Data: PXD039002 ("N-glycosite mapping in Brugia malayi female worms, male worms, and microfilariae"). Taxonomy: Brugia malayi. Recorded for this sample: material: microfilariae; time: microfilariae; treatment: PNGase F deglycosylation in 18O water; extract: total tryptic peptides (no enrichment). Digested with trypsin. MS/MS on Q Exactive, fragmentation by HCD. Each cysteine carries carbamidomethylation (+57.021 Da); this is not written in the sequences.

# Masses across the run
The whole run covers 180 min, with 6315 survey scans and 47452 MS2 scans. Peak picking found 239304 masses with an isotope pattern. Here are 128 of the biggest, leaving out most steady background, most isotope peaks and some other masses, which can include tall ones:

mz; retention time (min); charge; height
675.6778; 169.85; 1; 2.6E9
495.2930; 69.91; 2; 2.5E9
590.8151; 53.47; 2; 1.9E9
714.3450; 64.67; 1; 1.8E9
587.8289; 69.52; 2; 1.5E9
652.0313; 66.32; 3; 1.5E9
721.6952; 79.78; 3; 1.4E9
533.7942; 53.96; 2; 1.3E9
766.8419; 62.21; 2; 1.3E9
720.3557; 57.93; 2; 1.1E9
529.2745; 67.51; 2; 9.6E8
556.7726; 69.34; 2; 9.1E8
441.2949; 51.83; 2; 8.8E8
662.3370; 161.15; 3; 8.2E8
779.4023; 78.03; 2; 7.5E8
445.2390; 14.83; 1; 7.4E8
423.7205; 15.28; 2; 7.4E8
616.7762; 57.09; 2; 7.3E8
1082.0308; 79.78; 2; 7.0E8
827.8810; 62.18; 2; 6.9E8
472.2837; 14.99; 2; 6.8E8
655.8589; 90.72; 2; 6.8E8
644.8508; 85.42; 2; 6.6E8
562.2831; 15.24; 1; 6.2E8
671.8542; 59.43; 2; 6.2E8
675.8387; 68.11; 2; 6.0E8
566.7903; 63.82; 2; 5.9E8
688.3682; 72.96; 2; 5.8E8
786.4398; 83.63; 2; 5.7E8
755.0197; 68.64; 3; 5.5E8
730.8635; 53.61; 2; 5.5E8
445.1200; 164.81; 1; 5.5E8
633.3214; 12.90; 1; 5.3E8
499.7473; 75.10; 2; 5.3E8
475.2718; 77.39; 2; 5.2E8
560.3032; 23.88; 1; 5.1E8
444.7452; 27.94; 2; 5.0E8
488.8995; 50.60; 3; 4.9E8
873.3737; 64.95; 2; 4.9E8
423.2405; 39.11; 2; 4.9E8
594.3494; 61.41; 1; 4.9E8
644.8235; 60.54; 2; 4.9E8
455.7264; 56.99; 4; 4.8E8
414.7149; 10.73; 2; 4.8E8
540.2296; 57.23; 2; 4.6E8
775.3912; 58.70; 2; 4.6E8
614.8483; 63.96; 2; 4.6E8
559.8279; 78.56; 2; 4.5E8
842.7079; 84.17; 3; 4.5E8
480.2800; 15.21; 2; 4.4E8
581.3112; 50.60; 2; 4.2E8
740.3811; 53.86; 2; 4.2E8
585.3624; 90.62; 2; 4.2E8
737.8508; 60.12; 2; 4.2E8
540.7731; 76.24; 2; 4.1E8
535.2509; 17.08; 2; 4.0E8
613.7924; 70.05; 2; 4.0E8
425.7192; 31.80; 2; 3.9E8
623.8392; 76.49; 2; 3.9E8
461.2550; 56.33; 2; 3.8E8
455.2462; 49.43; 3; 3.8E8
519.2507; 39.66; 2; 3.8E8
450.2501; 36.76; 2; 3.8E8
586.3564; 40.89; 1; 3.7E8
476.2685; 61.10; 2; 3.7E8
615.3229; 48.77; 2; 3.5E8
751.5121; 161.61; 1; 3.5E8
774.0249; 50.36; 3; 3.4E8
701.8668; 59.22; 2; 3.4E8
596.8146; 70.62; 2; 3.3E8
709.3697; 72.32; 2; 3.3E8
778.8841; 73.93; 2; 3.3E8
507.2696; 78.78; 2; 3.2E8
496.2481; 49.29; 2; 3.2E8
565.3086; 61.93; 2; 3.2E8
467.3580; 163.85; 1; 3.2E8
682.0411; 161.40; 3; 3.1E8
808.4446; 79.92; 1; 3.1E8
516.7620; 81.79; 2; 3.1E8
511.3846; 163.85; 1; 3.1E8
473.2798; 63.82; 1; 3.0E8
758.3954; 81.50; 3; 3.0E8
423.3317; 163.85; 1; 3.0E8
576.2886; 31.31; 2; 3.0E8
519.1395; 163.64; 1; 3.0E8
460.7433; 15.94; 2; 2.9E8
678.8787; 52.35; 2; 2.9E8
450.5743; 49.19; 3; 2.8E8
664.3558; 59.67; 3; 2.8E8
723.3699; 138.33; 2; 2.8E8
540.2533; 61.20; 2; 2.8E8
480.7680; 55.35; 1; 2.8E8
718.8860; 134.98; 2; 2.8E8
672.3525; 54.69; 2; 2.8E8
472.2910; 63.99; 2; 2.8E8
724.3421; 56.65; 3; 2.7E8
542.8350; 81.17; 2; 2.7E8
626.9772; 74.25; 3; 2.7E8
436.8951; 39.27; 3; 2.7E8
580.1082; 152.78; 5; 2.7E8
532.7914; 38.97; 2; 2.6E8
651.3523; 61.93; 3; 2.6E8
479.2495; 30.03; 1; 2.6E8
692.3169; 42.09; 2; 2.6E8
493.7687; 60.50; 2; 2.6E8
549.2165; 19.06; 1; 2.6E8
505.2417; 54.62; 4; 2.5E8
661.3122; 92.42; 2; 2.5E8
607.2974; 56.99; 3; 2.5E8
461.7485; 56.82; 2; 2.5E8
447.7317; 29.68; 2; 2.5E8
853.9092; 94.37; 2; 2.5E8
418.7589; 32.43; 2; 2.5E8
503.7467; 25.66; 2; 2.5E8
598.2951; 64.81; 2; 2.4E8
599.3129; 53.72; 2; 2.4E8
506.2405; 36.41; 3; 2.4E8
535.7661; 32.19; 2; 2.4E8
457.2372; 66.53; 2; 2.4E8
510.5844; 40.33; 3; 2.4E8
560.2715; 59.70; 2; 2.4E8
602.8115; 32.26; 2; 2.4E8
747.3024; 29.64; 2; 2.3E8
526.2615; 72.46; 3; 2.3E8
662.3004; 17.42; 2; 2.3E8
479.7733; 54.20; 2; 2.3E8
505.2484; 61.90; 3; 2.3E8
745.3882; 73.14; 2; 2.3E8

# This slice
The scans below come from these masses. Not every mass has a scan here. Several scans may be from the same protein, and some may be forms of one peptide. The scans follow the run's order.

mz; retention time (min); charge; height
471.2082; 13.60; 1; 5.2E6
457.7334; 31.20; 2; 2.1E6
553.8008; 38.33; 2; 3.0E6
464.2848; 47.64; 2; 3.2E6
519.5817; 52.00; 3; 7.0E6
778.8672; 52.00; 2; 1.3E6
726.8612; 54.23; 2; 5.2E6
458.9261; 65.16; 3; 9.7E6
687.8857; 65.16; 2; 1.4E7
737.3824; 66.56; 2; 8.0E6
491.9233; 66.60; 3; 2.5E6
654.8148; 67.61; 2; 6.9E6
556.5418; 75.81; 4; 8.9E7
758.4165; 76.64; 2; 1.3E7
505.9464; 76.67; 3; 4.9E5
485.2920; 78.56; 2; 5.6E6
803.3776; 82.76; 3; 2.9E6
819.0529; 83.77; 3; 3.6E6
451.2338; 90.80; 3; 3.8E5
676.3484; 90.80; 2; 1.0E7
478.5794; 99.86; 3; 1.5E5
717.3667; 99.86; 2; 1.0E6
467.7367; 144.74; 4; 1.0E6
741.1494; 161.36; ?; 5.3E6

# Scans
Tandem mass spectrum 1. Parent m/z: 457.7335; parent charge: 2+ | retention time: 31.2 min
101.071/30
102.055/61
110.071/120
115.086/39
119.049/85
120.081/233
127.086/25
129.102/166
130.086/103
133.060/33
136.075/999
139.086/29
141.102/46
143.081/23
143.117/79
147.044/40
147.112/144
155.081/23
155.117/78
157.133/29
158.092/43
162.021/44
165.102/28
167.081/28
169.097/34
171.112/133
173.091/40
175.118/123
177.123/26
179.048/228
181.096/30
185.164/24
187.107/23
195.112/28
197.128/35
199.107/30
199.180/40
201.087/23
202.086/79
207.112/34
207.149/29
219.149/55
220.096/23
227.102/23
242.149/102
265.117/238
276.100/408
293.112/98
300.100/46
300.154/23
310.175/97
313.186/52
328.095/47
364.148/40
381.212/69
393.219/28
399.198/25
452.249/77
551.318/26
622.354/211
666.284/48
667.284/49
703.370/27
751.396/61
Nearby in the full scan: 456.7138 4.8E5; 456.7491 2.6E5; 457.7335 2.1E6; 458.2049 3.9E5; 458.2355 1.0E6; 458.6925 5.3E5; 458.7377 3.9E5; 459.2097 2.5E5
What each peak is: 147.11 y1 +K, 310.18 y2 +Y, 381.21 y3 +A, 452.25 y4 +A, 551.32 y5 +V, 622.35 y6 +A, 751.40 y7 +E, 293.11 b2 +YE, 364.15 b3 +A, 129.10 y1-H2O, 130.09 y1-NH3, 265.12 a2, 115.09 int(AA-CO), 143.08 int(AA), 143.12 int(AV-CO), 171.11 int(AV), 173.09 int(EA-CO), 201.09 int(EA), 242.15 int(AVA), 300.15 int(EAV), 313.19 int(AVAA), 102.06 imm(E), 136.08 imm(Y)
Best match: YEAVAAYK
Estimated confidence: firm
Protein: Bm1759 (Bma-rbm-26, A0A5S6PDZ9)

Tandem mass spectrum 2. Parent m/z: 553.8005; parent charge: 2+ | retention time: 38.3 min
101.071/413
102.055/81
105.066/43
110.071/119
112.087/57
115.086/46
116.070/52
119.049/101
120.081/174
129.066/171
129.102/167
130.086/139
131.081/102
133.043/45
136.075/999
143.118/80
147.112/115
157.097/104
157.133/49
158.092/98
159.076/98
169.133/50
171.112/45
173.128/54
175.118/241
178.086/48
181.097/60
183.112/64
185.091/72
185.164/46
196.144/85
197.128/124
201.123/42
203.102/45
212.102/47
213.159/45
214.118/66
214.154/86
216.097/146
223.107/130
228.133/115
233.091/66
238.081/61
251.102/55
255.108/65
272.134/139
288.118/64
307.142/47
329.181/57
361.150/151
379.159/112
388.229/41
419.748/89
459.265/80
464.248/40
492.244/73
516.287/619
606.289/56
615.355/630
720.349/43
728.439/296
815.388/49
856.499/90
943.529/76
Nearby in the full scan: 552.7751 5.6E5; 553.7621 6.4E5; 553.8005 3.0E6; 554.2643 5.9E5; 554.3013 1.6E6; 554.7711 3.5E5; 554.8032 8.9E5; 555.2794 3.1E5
What each peak is: 175.12 y1 +R, 388.23 y3 +VN, 459.27 y4 +A, 516.29 y5 +G, 615.36 y6 +V, 728.44 y7 +I, 856.50 y8 +Q, 943.53 y9 +S, 251.10 b2 +YS, 379.16 b3 +Q, 492.24 b4 +I, 158.09 y1-NH3, 272.13 y2-NH3, 233.09 b2-H2O, 361.15 b3-H2O, 223.11 a2, 464.25 a4, 129.07 int(GA), 129.10 int(VG-CO), 143.12 int(AV-CO), 157.10 int(VG), 171.11 int(AV), 185.16 int(IV-CO), 213.16 int(IV), 214.12 int(VN), 216.10 int(SQ), 228.13 int(VGA), 329.18 int(SQI), 101.07 imm(Q), 112.09 imm(R-NH3), 136.08 imm(Y)
Best match: YSQIVGAVNR
Estimated confidence: firm
Protein: Bm1759 (Bma-rbm-26, A0A5S6PDZ9)

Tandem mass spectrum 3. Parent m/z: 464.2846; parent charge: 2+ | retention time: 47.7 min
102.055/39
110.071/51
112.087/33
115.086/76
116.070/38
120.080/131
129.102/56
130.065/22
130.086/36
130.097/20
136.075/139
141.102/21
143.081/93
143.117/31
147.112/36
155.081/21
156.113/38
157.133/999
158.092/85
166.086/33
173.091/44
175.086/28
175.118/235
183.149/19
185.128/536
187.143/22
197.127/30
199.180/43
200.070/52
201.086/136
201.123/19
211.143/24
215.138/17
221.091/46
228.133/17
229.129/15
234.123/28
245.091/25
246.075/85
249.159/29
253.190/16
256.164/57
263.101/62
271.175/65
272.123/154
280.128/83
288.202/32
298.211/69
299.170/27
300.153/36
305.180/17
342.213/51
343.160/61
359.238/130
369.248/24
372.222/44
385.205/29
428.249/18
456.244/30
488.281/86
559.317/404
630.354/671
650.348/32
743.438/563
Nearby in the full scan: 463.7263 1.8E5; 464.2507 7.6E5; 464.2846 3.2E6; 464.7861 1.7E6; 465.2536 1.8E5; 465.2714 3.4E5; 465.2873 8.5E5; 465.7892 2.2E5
What each peak is: 175.12 y1 +R, 288.20 y2 +I, 359.24 y3 +A, 488.28 y4 +E, 559.32 y5 +A, 630.35 y6 +A, 743.44 y7 +I, 372.22 y7^2, 185.13 b2 +AI, 298.21 b3 +I, 369.25 b4 +A, 158.09 y1-NH3, 271.18 y2-NH3, 342.21 y3-NH3, 157.13 a2, 115.09 int(AA-CO), 143.08 int(AA), 173.09 int(AE-CO), 201.09 int(AE), 256.16 int(IAA), 272.12 int(AAE), 343.16 int(AAEA), 385.21 int(IAAE), 102.06 imm(E), 112.09 imm(R-NH3)
Best match: AIIAAEAIR
Estimated confidence: firm
Protein: SUMO-activating enzyme subunit (A0A7I4KKH7)

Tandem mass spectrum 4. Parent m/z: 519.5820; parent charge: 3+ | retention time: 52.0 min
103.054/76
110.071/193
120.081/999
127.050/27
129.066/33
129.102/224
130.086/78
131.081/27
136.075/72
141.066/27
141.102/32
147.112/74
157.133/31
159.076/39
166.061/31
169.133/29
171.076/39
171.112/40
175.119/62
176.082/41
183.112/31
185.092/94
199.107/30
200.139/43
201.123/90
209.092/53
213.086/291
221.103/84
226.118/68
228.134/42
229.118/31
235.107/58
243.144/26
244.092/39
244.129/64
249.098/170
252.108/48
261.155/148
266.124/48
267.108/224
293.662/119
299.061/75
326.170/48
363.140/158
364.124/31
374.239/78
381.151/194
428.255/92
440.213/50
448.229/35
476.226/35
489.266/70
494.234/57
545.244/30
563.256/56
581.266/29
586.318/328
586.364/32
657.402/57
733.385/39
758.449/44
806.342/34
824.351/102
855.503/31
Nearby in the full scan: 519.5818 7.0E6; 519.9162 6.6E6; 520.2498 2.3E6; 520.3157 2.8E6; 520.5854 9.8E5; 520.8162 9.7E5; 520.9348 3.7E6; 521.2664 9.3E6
What each peak is: 147.11 y1 +K, 261.16 y2 +N, 131.08 y2^2, 374.24 y3 +I, 489.27 y4 +D, 586.32 y5 +P, 293.66 y5^2, 733.39 y6 +F, 267.11 b2 +EH, 381.15 b3 +N, 494.23 b4 +I, 581.27 b5 +S, 824.35 b8 +AGD, 129.10 y1-H2O, 130.09 y1-NH3, 243.14 y2-H2O, 244.13 y2-NH3, 249.10 b2-H2O, 363.14 b3-H2O, 364.12 b3-NH3, 476.23 b4-H2O, 563.26 b5-H2O, 806.34 b8-H2O, 129.07 int(AG), 141.07 int(SA-H2O), 159.08 int(SA), 183.11 int(IS-H2O), 185.09 int(PD-CO), 200.14 int(NI-CO), 201.12 int(IS), 213.09 int(PD), 228.13 int(NI), 229.12 int(DI), 244.09 int(AGD), 252.11 int(HN), 326.17 int(PDI), 440.21 int(PDIN), 110.07 imm(H), 120.08 imm(F)
Best match: EHNISAGDFPDINK
Estimated confidence: firm
Protein: BMA-RME-1, isoform a (Bma-rme-1, A0A1P6C784)

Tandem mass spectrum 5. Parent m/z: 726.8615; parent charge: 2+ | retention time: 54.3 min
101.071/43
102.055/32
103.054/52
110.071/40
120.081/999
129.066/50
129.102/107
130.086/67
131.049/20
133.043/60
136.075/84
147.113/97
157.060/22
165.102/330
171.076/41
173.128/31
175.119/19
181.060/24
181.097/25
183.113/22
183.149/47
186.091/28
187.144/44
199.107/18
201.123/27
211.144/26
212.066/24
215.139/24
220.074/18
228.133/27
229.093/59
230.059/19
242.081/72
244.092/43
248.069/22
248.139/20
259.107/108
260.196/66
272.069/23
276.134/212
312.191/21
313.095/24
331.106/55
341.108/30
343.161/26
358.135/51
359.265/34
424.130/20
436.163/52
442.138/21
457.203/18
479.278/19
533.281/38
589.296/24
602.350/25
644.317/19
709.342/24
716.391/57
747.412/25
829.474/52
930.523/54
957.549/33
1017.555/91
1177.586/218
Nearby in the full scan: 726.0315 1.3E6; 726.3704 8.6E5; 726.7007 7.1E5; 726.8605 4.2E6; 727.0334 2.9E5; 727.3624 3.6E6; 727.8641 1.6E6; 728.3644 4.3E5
What each peak is: 147.11 y1 +K, 260.20 y2 +L, 359.27 y3 +V, 602.35 y5 +NE, 716.39 y6 +N, 829.47 y7 +L, 930.52 y8 +T, 1017.56 y9 +S, 1177.59 y10 +C, 589.30 y10^2, 276.13 b2 +FQ, 436.16 b3 +C, 129.10 y1-H2O, 130.09 y1-NH3, 644.32 y11-H2O^2, 259.11 b2-NH3, 248.14 a2, 187.14 int(TL-CO), 215.14 int(TL), 220.07 int(CS-CO), 228.13 int(LN), 229.09 int(NN), 230.06 int(CS-H2O), 244.09 int(NE), 248.07 int(CS), 343.16 int(NEV), 358.14 int(NNE), 457.20 int(NNEV), 101.07 imm(Q), 102.06 imm(E), 120.08 imm(F), 133.04 imm(C(cam))
Best match: FQCSTLNNEVLK
Estimated confidence: firm
Protein: BMA-RME-1, isoform a (Bma-rme-1, A0A1P6C784)

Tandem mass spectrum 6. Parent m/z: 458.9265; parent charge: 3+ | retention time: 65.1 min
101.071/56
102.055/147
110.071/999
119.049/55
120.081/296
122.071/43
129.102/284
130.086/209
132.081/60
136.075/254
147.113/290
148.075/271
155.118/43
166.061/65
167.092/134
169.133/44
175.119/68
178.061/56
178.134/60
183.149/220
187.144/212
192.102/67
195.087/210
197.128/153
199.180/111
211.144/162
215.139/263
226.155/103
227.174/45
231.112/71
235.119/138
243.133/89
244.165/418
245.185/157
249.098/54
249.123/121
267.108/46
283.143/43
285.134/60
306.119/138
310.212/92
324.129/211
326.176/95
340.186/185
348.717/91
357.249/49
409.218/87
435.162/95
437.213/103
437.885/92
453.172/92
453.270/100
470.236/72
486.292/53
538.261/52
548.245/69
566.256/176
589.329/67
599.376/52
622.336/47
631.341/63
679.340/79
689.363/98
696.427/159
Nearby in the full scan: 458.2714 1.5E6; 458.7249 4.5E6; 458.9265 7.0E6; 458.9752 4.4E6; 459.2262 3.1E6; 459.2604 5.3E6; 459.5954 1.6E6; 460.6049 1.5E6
What each peak is: 147.11 y1 +K, 244.17 y2 +P, 357.25 y3 +L, 486.29 y4 +E, 599.38 y5 +L, 696.43 y6 +P, 348.72 y6^2, 631.34 y11^2, 243.13 b2 +LE, 437.21 b4 +GH, 566.26 b5 +E, 679.34 b6 +L, 129.10 y1-H2O, 130.09 y1-NH3, 226.16 y2-H2O, 622.34 y11-H2O^2, 548.25 b5-H2O, 215.14 a2, 409.22 a4, 538.26 a5, 306.12 int(EGH-H2O), 324.13 int(EGH), 340.19 int(ELP), 453.17 int(EGHE), 453.27 int(ELPL), 102.06 imm(E), 110.07 imm(H)
Best match: LEGHELPLELPK
Estimated confidence: firm
Protein: BMA-RME-1, isoform a (Bma-rme-1, A0A1P6C784)

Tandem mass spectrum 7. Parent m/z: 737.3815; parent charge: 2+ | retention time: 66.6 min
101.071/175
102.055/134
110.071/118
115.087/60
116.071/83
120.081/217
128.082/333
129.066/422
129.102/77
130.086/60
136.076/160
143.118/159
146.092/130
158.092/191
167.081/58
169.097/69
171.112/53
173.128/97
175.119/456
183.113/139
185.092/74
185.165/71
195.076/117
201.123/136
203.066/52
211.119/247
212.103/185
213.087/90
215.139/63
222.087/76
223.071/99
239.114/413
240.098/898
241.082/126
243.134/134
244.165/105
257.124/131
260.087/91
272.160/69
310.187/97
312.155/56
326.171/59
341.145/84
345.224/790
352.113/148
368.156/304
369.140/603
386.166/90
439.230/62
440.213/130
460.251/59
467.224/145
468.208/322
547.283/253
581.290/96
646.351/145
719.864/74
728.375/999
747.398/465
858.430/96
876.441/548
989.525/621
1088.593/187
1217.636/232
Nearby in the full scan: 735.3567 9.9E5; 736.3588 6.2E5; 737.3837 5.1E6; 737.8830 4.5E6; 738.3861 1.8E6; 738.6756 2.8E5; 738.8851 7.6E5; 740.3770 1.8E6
What each peak is: 175.12 y1 +R, 345.22 y3 +GL, 460.25 y4 +D, 547.28 y5 +S, 646.35 y6 +V, 747.40 y7 +T, 876.44 y8 +E, 989.53 y9 +L, 1088.59 y10 +V, 1217.64 y11 +E, 257.12 b2 +QQ, 386.17 b3 +E, 158.09 y1-NH3, 858.43 y8-H2O, 239.11 b2-H2O, 240.10 b2-NH3, 368.16 b3-H2O, 369.14 b3-NH3, 467.22 b4-H2O, 468.21 b4-NH3, 581.29 b5-NH3, 101.07 a1, 728.38 parent-H2O^2, 143.12 int(GL-CO), 171.11 int(GL), 173.13 int(TV-CO), 183.11 int(TV-H2O), 201.12 int(TV), 203.07 int(SD), 215.14 int(LE-CO), 243.13 int(LE), 260.09 int(SDG), 102.06 imm(E)
Best match: QQEVLETVSDGLR
Estimated confidence: firm
Protein: BMA-RME-1, isoform a (Bma-rme-1, A0A1P6C784)

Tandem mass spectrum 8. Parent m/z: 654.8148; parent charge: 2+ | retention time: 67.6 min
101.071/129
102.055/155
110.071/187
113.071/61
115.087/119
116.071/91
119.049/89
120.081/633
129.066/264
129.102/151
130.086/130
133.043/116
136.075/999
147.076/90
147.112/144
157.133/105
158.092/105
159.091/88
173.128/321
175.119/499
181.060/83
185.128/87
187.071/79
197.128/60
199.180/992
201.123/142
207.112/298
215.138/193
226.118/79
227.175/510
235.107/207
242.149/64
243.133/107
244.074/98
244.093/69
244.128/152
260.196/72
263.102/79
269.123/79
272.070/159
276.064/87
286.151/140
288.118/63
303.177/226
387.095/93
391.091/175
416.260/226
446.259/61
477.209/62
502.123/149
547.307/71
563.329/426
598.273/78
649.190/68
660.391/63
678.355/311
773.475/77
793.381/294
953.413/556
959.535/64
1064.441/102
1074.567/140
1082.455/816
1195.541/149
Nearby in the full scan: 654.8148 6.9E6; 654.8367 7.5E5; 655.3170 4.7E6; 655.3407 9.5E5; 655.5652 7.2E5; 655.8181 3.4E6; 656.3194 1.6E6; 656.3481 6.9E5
What each peak is: 175.12 y1 +R, 303.18 y2 +Q, 416.26 y3 +L, 563.33 y4 +F, 678.36 y5 +D, 793.38 y6 +D, 953.41 y7 +C, 477.21 y7^2, 1082.46 y8 +E, 1195.54 y9 +L, 598.27 y9^2, 227.18 b2 +IL, 158.09 y1-NH3, 286.15 y2-NH3, 1064.44 y8-H2O, 199.18 a2, 215.14 int(LE-CO), 235.11 int(DF-CO), 242.15 int(LQ), 243.13 int(LE), 263.10 int(DF), 276.06 int(CD), 391.09 int(CDD), 101.07 imm(Q), 102.06 imm(E), 120.08 imm(F), 133.04 imm(C(cam))
Best match: ILECDDFLQR
Estimated confidence: firm
Protein: SUMO-activating enzyme subunit (A0A7I4KKH7)

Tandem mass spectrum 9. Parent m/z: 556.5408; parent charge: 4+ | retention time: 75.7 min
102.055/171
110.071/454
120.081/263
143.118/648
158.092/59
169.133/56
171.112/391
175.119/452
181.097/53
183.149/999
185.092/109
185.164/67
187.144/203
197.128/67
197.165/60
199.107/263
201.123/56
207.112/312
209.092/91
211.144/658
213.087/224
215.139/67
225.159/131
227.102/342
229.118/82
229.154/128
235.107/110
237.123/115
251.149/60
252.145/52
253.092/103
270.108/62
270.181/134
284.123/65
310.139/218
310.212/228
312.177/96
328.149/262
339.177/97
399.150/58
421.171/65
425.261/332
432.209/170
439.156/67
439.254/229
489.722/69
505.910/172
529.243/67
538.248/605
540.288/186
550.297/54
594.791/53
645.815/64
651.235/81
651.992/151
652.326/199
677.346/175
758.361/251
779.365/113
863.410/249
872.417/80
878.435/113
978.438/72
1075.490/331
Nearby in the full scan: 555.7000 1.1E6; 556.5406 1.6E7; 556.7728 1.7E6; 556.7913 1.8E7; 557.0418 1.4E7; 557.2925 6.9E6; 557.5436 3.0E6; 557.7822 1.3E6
What each peak is: -
Best match: none found

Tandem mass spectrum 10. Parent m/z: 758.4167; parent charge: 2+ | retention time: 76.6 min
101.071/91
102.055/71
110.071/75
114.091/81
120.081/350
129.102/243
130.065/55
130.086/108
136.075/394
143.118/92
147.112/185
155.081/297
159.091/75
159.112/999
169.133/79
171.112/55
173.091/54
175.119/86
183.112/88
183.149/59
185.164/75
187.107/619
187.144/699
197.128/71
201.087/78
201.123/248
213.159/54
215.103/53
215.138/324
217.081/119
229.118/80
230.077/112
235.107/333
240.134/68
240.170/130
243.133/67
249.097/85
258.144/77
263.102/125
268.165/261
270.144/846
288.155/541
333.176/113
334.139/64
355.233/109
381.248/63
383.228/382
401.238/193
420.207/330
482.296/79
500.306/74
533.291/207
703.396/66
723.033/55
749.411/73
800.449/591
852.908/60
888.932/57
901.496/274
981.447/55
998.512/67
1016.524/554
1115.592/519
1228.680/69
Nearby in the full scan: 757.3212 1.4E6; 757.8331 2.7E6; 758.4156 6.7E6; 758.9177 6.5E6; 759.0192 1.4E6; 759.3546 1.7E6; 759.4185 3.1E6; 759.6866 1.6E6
What each peak is: 147.11 y1 +K, 333.18 y3 +GE, 420.21 y4 +S, 533.29 y5 +L, 703.40 y7 +GI, 800.45 y8 +P, 901.50 y9 +T, 1016.52 y10 +D, 1115.59 y11 +V, 1228.68 y12 +I, 187.11 b2 +SV, 288.16 b3 +T, 401.24 b4 +I, 500.31 b5 +V, 129.10 y1-H2O, 130.09 y1-NH3, 258.14 y2-H2O, 998.51 y10-H2O, 270.14 b3-H2O, 383.23 b4-H2O, 482.30 b5-H2O, 159.11 a2, 749.41 parent-H2O^2, 143.12 int(GI-CO), 155.08 int(PG), 171.11 int(GI), 183.11 int(VT-H2O), 185.16 int(IV-CO), 187.14 int(TI-CO), 197.13 int(TI-H2O), 201.12 int(VT), 213.16 int(IV), 215.10 int(VD), 215.14 int(TI), 217.08 int(DT), 268.17 int(PGI), 381.25 int(PGIL), 102.06 imm(E)
Best match: SVTIVDTPGILSGEK
Estimated confidence: firm
Protein: BMA-RME-1, isoform a (Bma-rme-1, A0A1P6C784)

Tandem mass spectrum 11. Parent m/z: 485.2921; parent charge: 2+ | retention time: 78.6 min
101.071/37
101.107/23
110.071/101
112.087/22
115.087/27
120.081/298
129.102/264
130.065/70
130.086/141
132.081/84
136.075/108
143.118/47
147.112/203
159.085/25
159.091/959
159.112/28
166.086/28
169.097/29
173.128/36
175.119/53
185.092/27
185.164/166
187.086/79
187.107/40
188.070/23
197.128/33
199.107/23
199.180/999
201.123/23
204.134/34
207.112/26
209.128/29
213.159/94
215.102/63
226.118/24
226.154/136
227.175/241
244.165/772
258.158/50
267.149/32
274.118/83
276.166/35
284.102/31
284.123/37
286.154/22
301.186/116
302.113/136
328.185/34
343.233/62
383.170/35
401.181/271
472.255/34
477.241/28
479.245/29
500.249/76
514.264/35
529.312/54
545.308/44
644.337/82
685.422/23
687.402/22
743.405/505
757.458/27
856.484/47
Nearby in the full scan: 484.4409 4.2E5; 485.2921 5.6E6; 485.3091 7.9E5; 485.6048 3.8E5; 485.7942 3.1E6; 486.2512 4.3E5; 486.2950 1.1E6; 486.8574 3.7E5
What each peak is: 147.11 y1 +K, 244.17 y2 +P, 343.23 y3 +V, 529.31 y4 +W, 644.34 y5 +D, 743.41 y6 +V, 856.48 y7 +I, 227.18 b2 +LI, 129.10 y1-H2O, 130.09 y1-NH3, 226.15 y2-H2O, 199.18 a2, 185.16 int(IV-CO), 187.11 int(VD-CO), 197.13 int(VP), 213.16 int(IV), 215.10 int(VD), 258.16 int(WV-CO), 274.12 int(DW-CO), 286.15 int(WV), 302.11 int(DW), 328.19 int(IVD), 401.18 int(VDW), 500.25 int(VDWV), 514.26 int(IVDW), 101.11 imm(K), 159.09 imm(W)
Best match: LIVDWVPK
Estimated confidence: firm
Protein: Bm1759 (Bma-rbm-26, A0A5S6PDZ9)

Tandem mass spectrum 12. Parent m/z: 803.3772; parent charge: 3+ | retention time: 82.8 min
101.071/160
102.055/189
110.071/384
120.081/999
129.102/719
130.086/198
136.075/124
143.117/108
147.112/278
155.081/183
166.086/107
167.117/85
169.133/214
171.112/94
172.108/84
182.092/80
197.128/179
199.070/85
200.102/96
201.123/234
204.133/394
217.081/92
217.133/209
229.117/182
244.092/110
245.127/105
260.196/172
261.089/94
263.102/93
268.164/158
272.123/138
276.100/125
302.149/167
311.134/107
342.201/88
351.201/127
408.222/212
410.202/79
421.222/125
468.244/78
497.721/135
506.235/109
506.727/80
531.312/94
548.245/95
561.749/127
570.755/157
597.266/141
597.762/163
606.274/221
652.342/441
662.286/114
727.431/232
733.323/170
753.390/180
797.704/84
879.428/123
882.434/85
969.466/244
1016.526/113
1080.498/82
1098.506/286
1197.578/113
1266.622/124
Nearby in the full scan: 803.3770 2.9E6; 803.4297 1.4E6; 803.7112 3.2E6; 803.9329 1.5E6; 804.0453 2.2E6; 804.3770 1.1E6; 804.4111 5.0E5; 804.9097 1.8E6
What each peak is: 147.11 y1 +K, 204.13 y2 +G, 351.20 y3 +F, 408.22 y4 +G, 652.34 y6 +PF, 753.39 y7 +T, 882.43 y8 +E, 969.47 y9 +S, 1098.51 y10 +E, 1197.58 y11 +V, 200.10 b2 +QA, 506.73 b10^2, 570.76 b11^2 +Q, 606.27 b12^2 +A, 129.10 y1-H2O, 130.09 y1-NH3, 1080.50 y10-H2O, 182.09 b2-H2O, 311.13 b3-H2O, 410.20 b4-H2O, 548.25 b5-NH3, 662.29 b7-NH3, 733.32 b8-NH3, 497.72 b10-H2O^2, 561.75 b11-H2O^2, 597.27 b12-H2O^2, 597.76 b12-NH3^2, 101.07 a1, 172.11 a2, 797.70 parent-NH3^3, 143.12 int(AV-CO), 171.11 int(AV), 199.07 int(ES-H2O), 201.12 int(EV-CO), 217.08 int(ES), 217.13 int(PF-CO), 229.12 int(EV), 244.09 int(DQ), 245.13 int(PF), 263.10 int(FD), 302.15 int(PFG), 506.24 int(PFGFG), 102.06 imm(E), 110.07 imm(H), 120.08 imm(F)
Best match: QAEVHGGAFDQAVESETPFGFGK
Estimated confidence: firm
Protein: BMA-RME-1, isoform a (Bma-rme-1, A0A1P6C784)

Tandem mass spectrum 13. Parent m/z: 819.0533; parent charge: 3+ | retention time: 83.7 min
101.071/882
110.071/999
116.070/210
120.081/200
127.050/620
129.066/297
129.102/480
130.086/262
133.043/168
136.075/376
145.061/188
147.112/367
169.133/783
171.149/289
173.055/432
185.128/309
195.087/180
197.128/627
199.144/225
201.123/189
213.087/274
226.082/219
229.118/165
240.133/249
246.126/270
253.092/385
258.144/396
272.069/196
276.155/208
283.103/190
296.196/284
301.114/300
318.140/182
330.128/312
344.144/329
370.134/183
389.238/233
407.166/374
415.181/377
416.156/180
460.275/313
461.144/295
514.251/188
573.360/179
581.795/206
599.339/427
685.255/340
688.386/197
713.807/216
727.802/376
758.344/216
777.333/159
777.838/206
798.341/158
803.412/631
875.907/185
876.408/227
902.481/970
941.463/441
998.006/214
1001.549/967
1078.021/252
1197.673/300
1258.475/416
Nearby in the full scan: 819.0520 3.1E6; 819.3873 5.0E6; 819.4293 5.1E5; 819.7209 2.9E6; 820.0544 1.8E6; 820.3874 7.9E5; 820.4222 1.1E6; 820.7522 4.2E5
What each peak is: 147.11 y1 +K, 276.16 y2 +E, 389.24 y3 +L, 460.28 y4 +A, 573.36 y5 +I, 688.39 y6 +D, 803.41 y7 +D, 902.48 y8 +V, 1001.55 y9 +V, 1197.67 y11 +PV, 599.34 y11^2, 941.46 y17^2, 998.01 y18^2 +I, 1078.02 y19^2 +C, 173.06 b2 +GD, 301.11 b3 +Q, 461.14 b4 +C, 1258.48 b11, 727.80 b13^2 +PV, 777.33 b14^2 +V, 129.10 y1-H2O, 130.09 y1-NH3, 258.14 y2-H2O, 283.10 b3-H2O, 145.06 a2, 169.13 int(PV-CO), 171.15 int(VV-CO), 185.13 int(IA), 195.09 int(HG), 197.13 int(PV), 199.14 int(VV), 201.12 int(DI-CO), 213.09 int(PD), 229.12 int(DI), 253.09 int(DH), 296.20 int(PVV), 330.13 int(VDD), 344.14 int(DDI), 407.17 int(DHGP), 415.18 int(DDIA), 416.16 int(YDH), 101.07 imm(Q), 110.07 imm(H), 133.04 imm(C(cam)), 136.08 imm(Y), 777.84 b14^2 M+1
Best match: GDQCIYDHGPDPVVVDDIALEK
Estimated confidence: firm
Protein: Bm1759 (Bma-rbm-26, A0A5S6PDZ9)

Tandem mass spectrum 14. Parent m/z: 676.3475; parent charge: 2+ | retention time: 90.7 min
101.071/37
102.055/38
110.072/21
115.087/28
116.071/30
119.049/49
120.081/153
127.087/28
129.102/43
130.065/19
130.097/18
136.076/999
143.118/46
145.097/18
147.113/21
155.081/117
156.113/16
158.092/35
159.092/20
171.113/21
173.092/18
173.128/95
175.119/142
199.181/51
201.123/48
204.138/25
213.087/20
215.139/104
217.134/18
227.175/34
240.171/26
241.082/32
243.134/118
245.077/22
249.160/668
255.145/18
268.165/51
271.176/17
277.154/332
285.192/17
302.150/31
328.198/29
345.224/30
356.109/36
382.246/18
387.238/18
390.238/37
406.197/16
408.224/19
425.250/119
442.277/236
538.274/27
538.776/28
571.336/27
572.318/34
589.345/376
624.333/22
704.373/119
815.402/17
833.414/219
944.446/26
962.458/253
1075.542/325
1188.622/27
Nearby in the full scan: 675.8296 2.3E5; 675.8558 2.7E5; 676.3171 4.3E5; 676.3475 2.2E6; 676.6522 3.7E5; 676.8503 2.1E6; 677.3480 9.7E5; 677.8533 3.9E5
What each peak is: 175.12 y1 +R, 345.22 y3 +GI, 442.28 y4 +P, 589.35 y5 +F, 704.37 y6 +D, 833.41 y7 +E, 962.46 y8 +E, 1075.54 y9 +L, 538.27 y9^2, 1188.62 y10 +L, 277.15 b2 +YL, 390.24 b3 +L, 158.09 y1-NH3, 271.18 y2-NH3, 328.20 y3-NH3, 425.25 y4-NH3, 572.32 y5-NH3, 815.40 y7-H2O, 944.45 y8-H2O, 249.16 a2, 127.09 int(PG-CO), 143.12 int(GI-CO), 155.08 int(PG), 171.11 int(GI), 199.18 int(LL-CO), 215.14 int(LE-CO), 227.18 int(LL), 243.13 int(LE), 245.08 int(ED), 268.17 int(PGI), 302.15 int(FPG), 102.06 imm(E), 120.08 imm(F), 136.08 imm(Y), 538.78 y9^2 M+1
Best match: YLLEEDFPGIR
Estimated confidence: firm
Protein: BMA-RME-1, isoform a (Bma-rme-1, A0A1P6C784)

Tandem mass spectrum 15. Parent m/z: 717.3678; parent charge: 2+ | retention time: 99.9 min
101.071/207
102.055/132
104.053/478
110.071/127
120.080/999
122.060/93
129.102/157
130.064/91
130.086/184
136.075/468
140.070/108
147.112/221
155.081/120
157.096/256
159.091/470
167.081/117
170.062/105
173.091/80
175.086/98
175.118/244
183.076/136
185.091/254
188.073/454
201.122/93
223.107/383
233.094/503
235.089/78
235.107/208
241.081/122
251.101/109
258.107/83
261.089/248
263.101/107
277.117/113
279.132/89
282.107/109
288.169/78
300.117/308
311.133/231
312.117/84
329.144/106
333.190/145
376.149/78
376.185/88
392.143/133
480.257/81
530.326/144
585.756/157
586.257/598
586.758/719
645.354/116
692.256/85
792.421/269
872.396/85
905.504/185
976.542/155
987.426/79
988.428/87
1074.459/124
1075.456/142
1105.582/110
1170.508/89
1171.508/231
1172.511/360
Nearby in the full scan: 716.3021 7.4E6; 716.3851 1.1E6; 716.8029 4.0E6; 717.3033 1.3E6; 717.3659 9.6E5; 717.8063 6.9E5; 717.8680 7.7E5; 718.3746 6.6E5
What each peak is: 175.12 y1 +R, 530.33 y4 +ILE, 645.35 y5 +D, 792.42 y6 +F, 905.50 y7 +L, 976.54 y8 +A, 1105.58 y9 +E, 329.14 b3 +EAQ, 480.26 y8-NH3^2, 183.08 b2-H2O, 311.13 b3-H2O, 312.12 b3-NH3, 102.06 a1, 173.09 a2, 376.19 int(LFD), 101.07 imm(Q), 120.08 imm(F)
Best match: EAQEALFDILER
Estimated confidence: firm
Protein: Tubulin gamma chain (Bma-tbg-1, A0A0K0IZ79)

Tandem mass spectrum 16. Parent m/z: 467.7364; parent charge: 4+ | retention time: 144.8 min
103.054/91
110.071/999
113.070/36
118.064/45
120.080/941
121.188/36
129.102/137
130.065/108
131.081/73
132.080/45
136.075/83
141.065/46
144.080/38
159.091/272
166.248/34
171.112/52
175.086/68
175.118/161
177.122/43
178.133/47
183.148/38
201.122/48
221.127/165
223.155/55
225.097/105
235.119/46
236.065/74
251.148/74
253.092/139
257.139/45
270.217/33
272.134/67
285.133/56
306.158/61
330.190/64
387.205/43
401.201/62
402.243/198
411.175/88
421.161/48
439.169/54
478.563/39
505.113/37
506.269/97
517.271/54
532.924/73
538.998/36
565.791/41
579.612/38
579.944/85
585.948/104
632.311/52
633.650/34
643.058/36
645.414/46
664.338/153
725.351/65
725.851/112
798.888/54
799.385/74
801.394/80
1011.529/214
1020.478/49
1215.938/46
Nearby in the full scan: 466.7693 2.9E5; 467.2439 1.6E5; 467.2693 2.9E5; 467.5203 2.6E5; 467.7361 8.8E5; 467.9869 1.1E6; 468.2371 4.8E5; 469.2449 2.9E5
What each peak is: 175.12 y1 +R, 402.24 y3 +IN, 517.27 y4 +D, 664.34 y5 +F, 801.39 y6 +H, 401.20 y6^2, 1011.53 y8 +PL, 506.27 y8^2, 632.31 y10^2 +DH, 725.35 y11^2 +W, 798.89 y12^2 +F, 532.92 y12^3, 171.11 b2 +IG, 272.13 y2-NH3, 565.79 y9-H2O^2, 223.16 int(LH-CO), 225.10 int(DH-CO), 235.12 int(HP), 251.15 int(LH), 253.09 int(DH), 257.14 int(HF-CO), 285.13 int(HF), 439.17 int(WDH), 110.07 imm(H), 120.08 imm(F), 159.09 imm(W), 725.85 y11^2 M+1, 799.39 y12^2 M+1
Best match: IGTFWDHPLHFDINR
Estimated confidence: firm
Protein: BMA-RME-1, isoform a (Bma-rme-1, A0A1P6C784)

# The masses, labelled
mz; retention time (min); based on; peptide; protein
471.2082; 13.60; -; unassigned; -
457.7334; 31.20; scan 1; YEAVAAYK; Bma-rbm-26
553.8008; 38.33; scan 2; YSQIVGAVNR; Bma-rbm-26
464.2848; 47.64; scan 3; AIIAAEAIR; SUMO-activating enzyme subunit (A0A7I4KKH7)
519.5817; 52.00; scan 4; EHNISAGDFPDINK; Bma-rme-1
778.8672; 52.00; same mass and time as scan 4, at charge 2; EHNISAGDFPDINK; Bma-rme-1
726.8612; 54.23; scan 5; FQCSTLNNEVLK; Bma-rme-1
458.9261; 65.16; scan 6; LEGHELPLELPK; Bma-rme-1
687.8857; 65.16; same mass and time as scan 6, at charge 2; LEGHELPLELPK; Bma-rme-1
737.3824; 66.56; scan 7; QQEVLETVSDGLR; Bma-rme-1
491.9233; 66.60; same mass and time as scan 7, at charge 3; QQEVLETVSDGLR; Bma-rme-1
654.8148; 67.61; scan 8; ILECDDFLQR; SUMO-activating enzyme subunit (A0A7I4KKH7)
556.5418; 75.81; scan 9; unassigned; -
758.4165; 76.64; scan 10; SVTIVDTPGILSGEK; Bma-rme-1
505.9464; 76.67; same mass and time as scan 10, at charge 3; SVTIVDTPGILSGEK; Bma-rme-1
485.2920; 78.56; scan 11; LIVDWVPK; Bma-rbm-26
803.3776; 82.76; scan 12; QAEVHGGAFDQAVESETPFGFGK; Bma-rme-1
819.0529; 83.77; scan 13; GDQCIYDHGPDPVVVDDIALEK; Bma-rbm-26
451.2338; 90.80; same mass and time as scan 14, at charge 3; YLLEEDFPGIR; Bma-rme-1
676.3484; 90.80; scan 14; YLLEEDFPGIR; Bma-rme-1
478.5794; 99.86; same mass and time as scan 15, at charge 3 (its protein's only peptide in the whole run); EAQEALFDILER; Bma-tbg-1 (rests on one peptide)
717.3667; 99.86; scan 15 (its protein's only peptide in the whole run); EAQEALFDILER; Bma-tbg-1 (rests on one peptide)
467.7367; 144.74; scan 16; IGTFWDHPLHFDINR; Bma-rme-1
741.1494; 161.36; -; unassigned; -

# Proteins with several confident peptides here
- Scans 1, 2, 11 and 13: 4 peptides of Bm1759 (Bma-rbm-26, A0A5S6PDZ9). These scans cover residues 274-295, 447-456, 505-512 and 818-825 of its 866 residues.
- Scans 3 and 8: 2 peptides of SUMO-activating enzyme subunit (A0A7I4KKH7). These scans cover residues 69-77 and 516-525 of its 591 residues.
- Scans 4, 5, 6, 7, 10, 12, 14 and 16: 8 peptides of BMA-RME-1, isoform a (Bma-rme-1, A0A1P6C784). These scans cover residues 14-26, 77-87, 136-162, 254-268, 345-358, 414-436 and 522-533 of its 552 residues.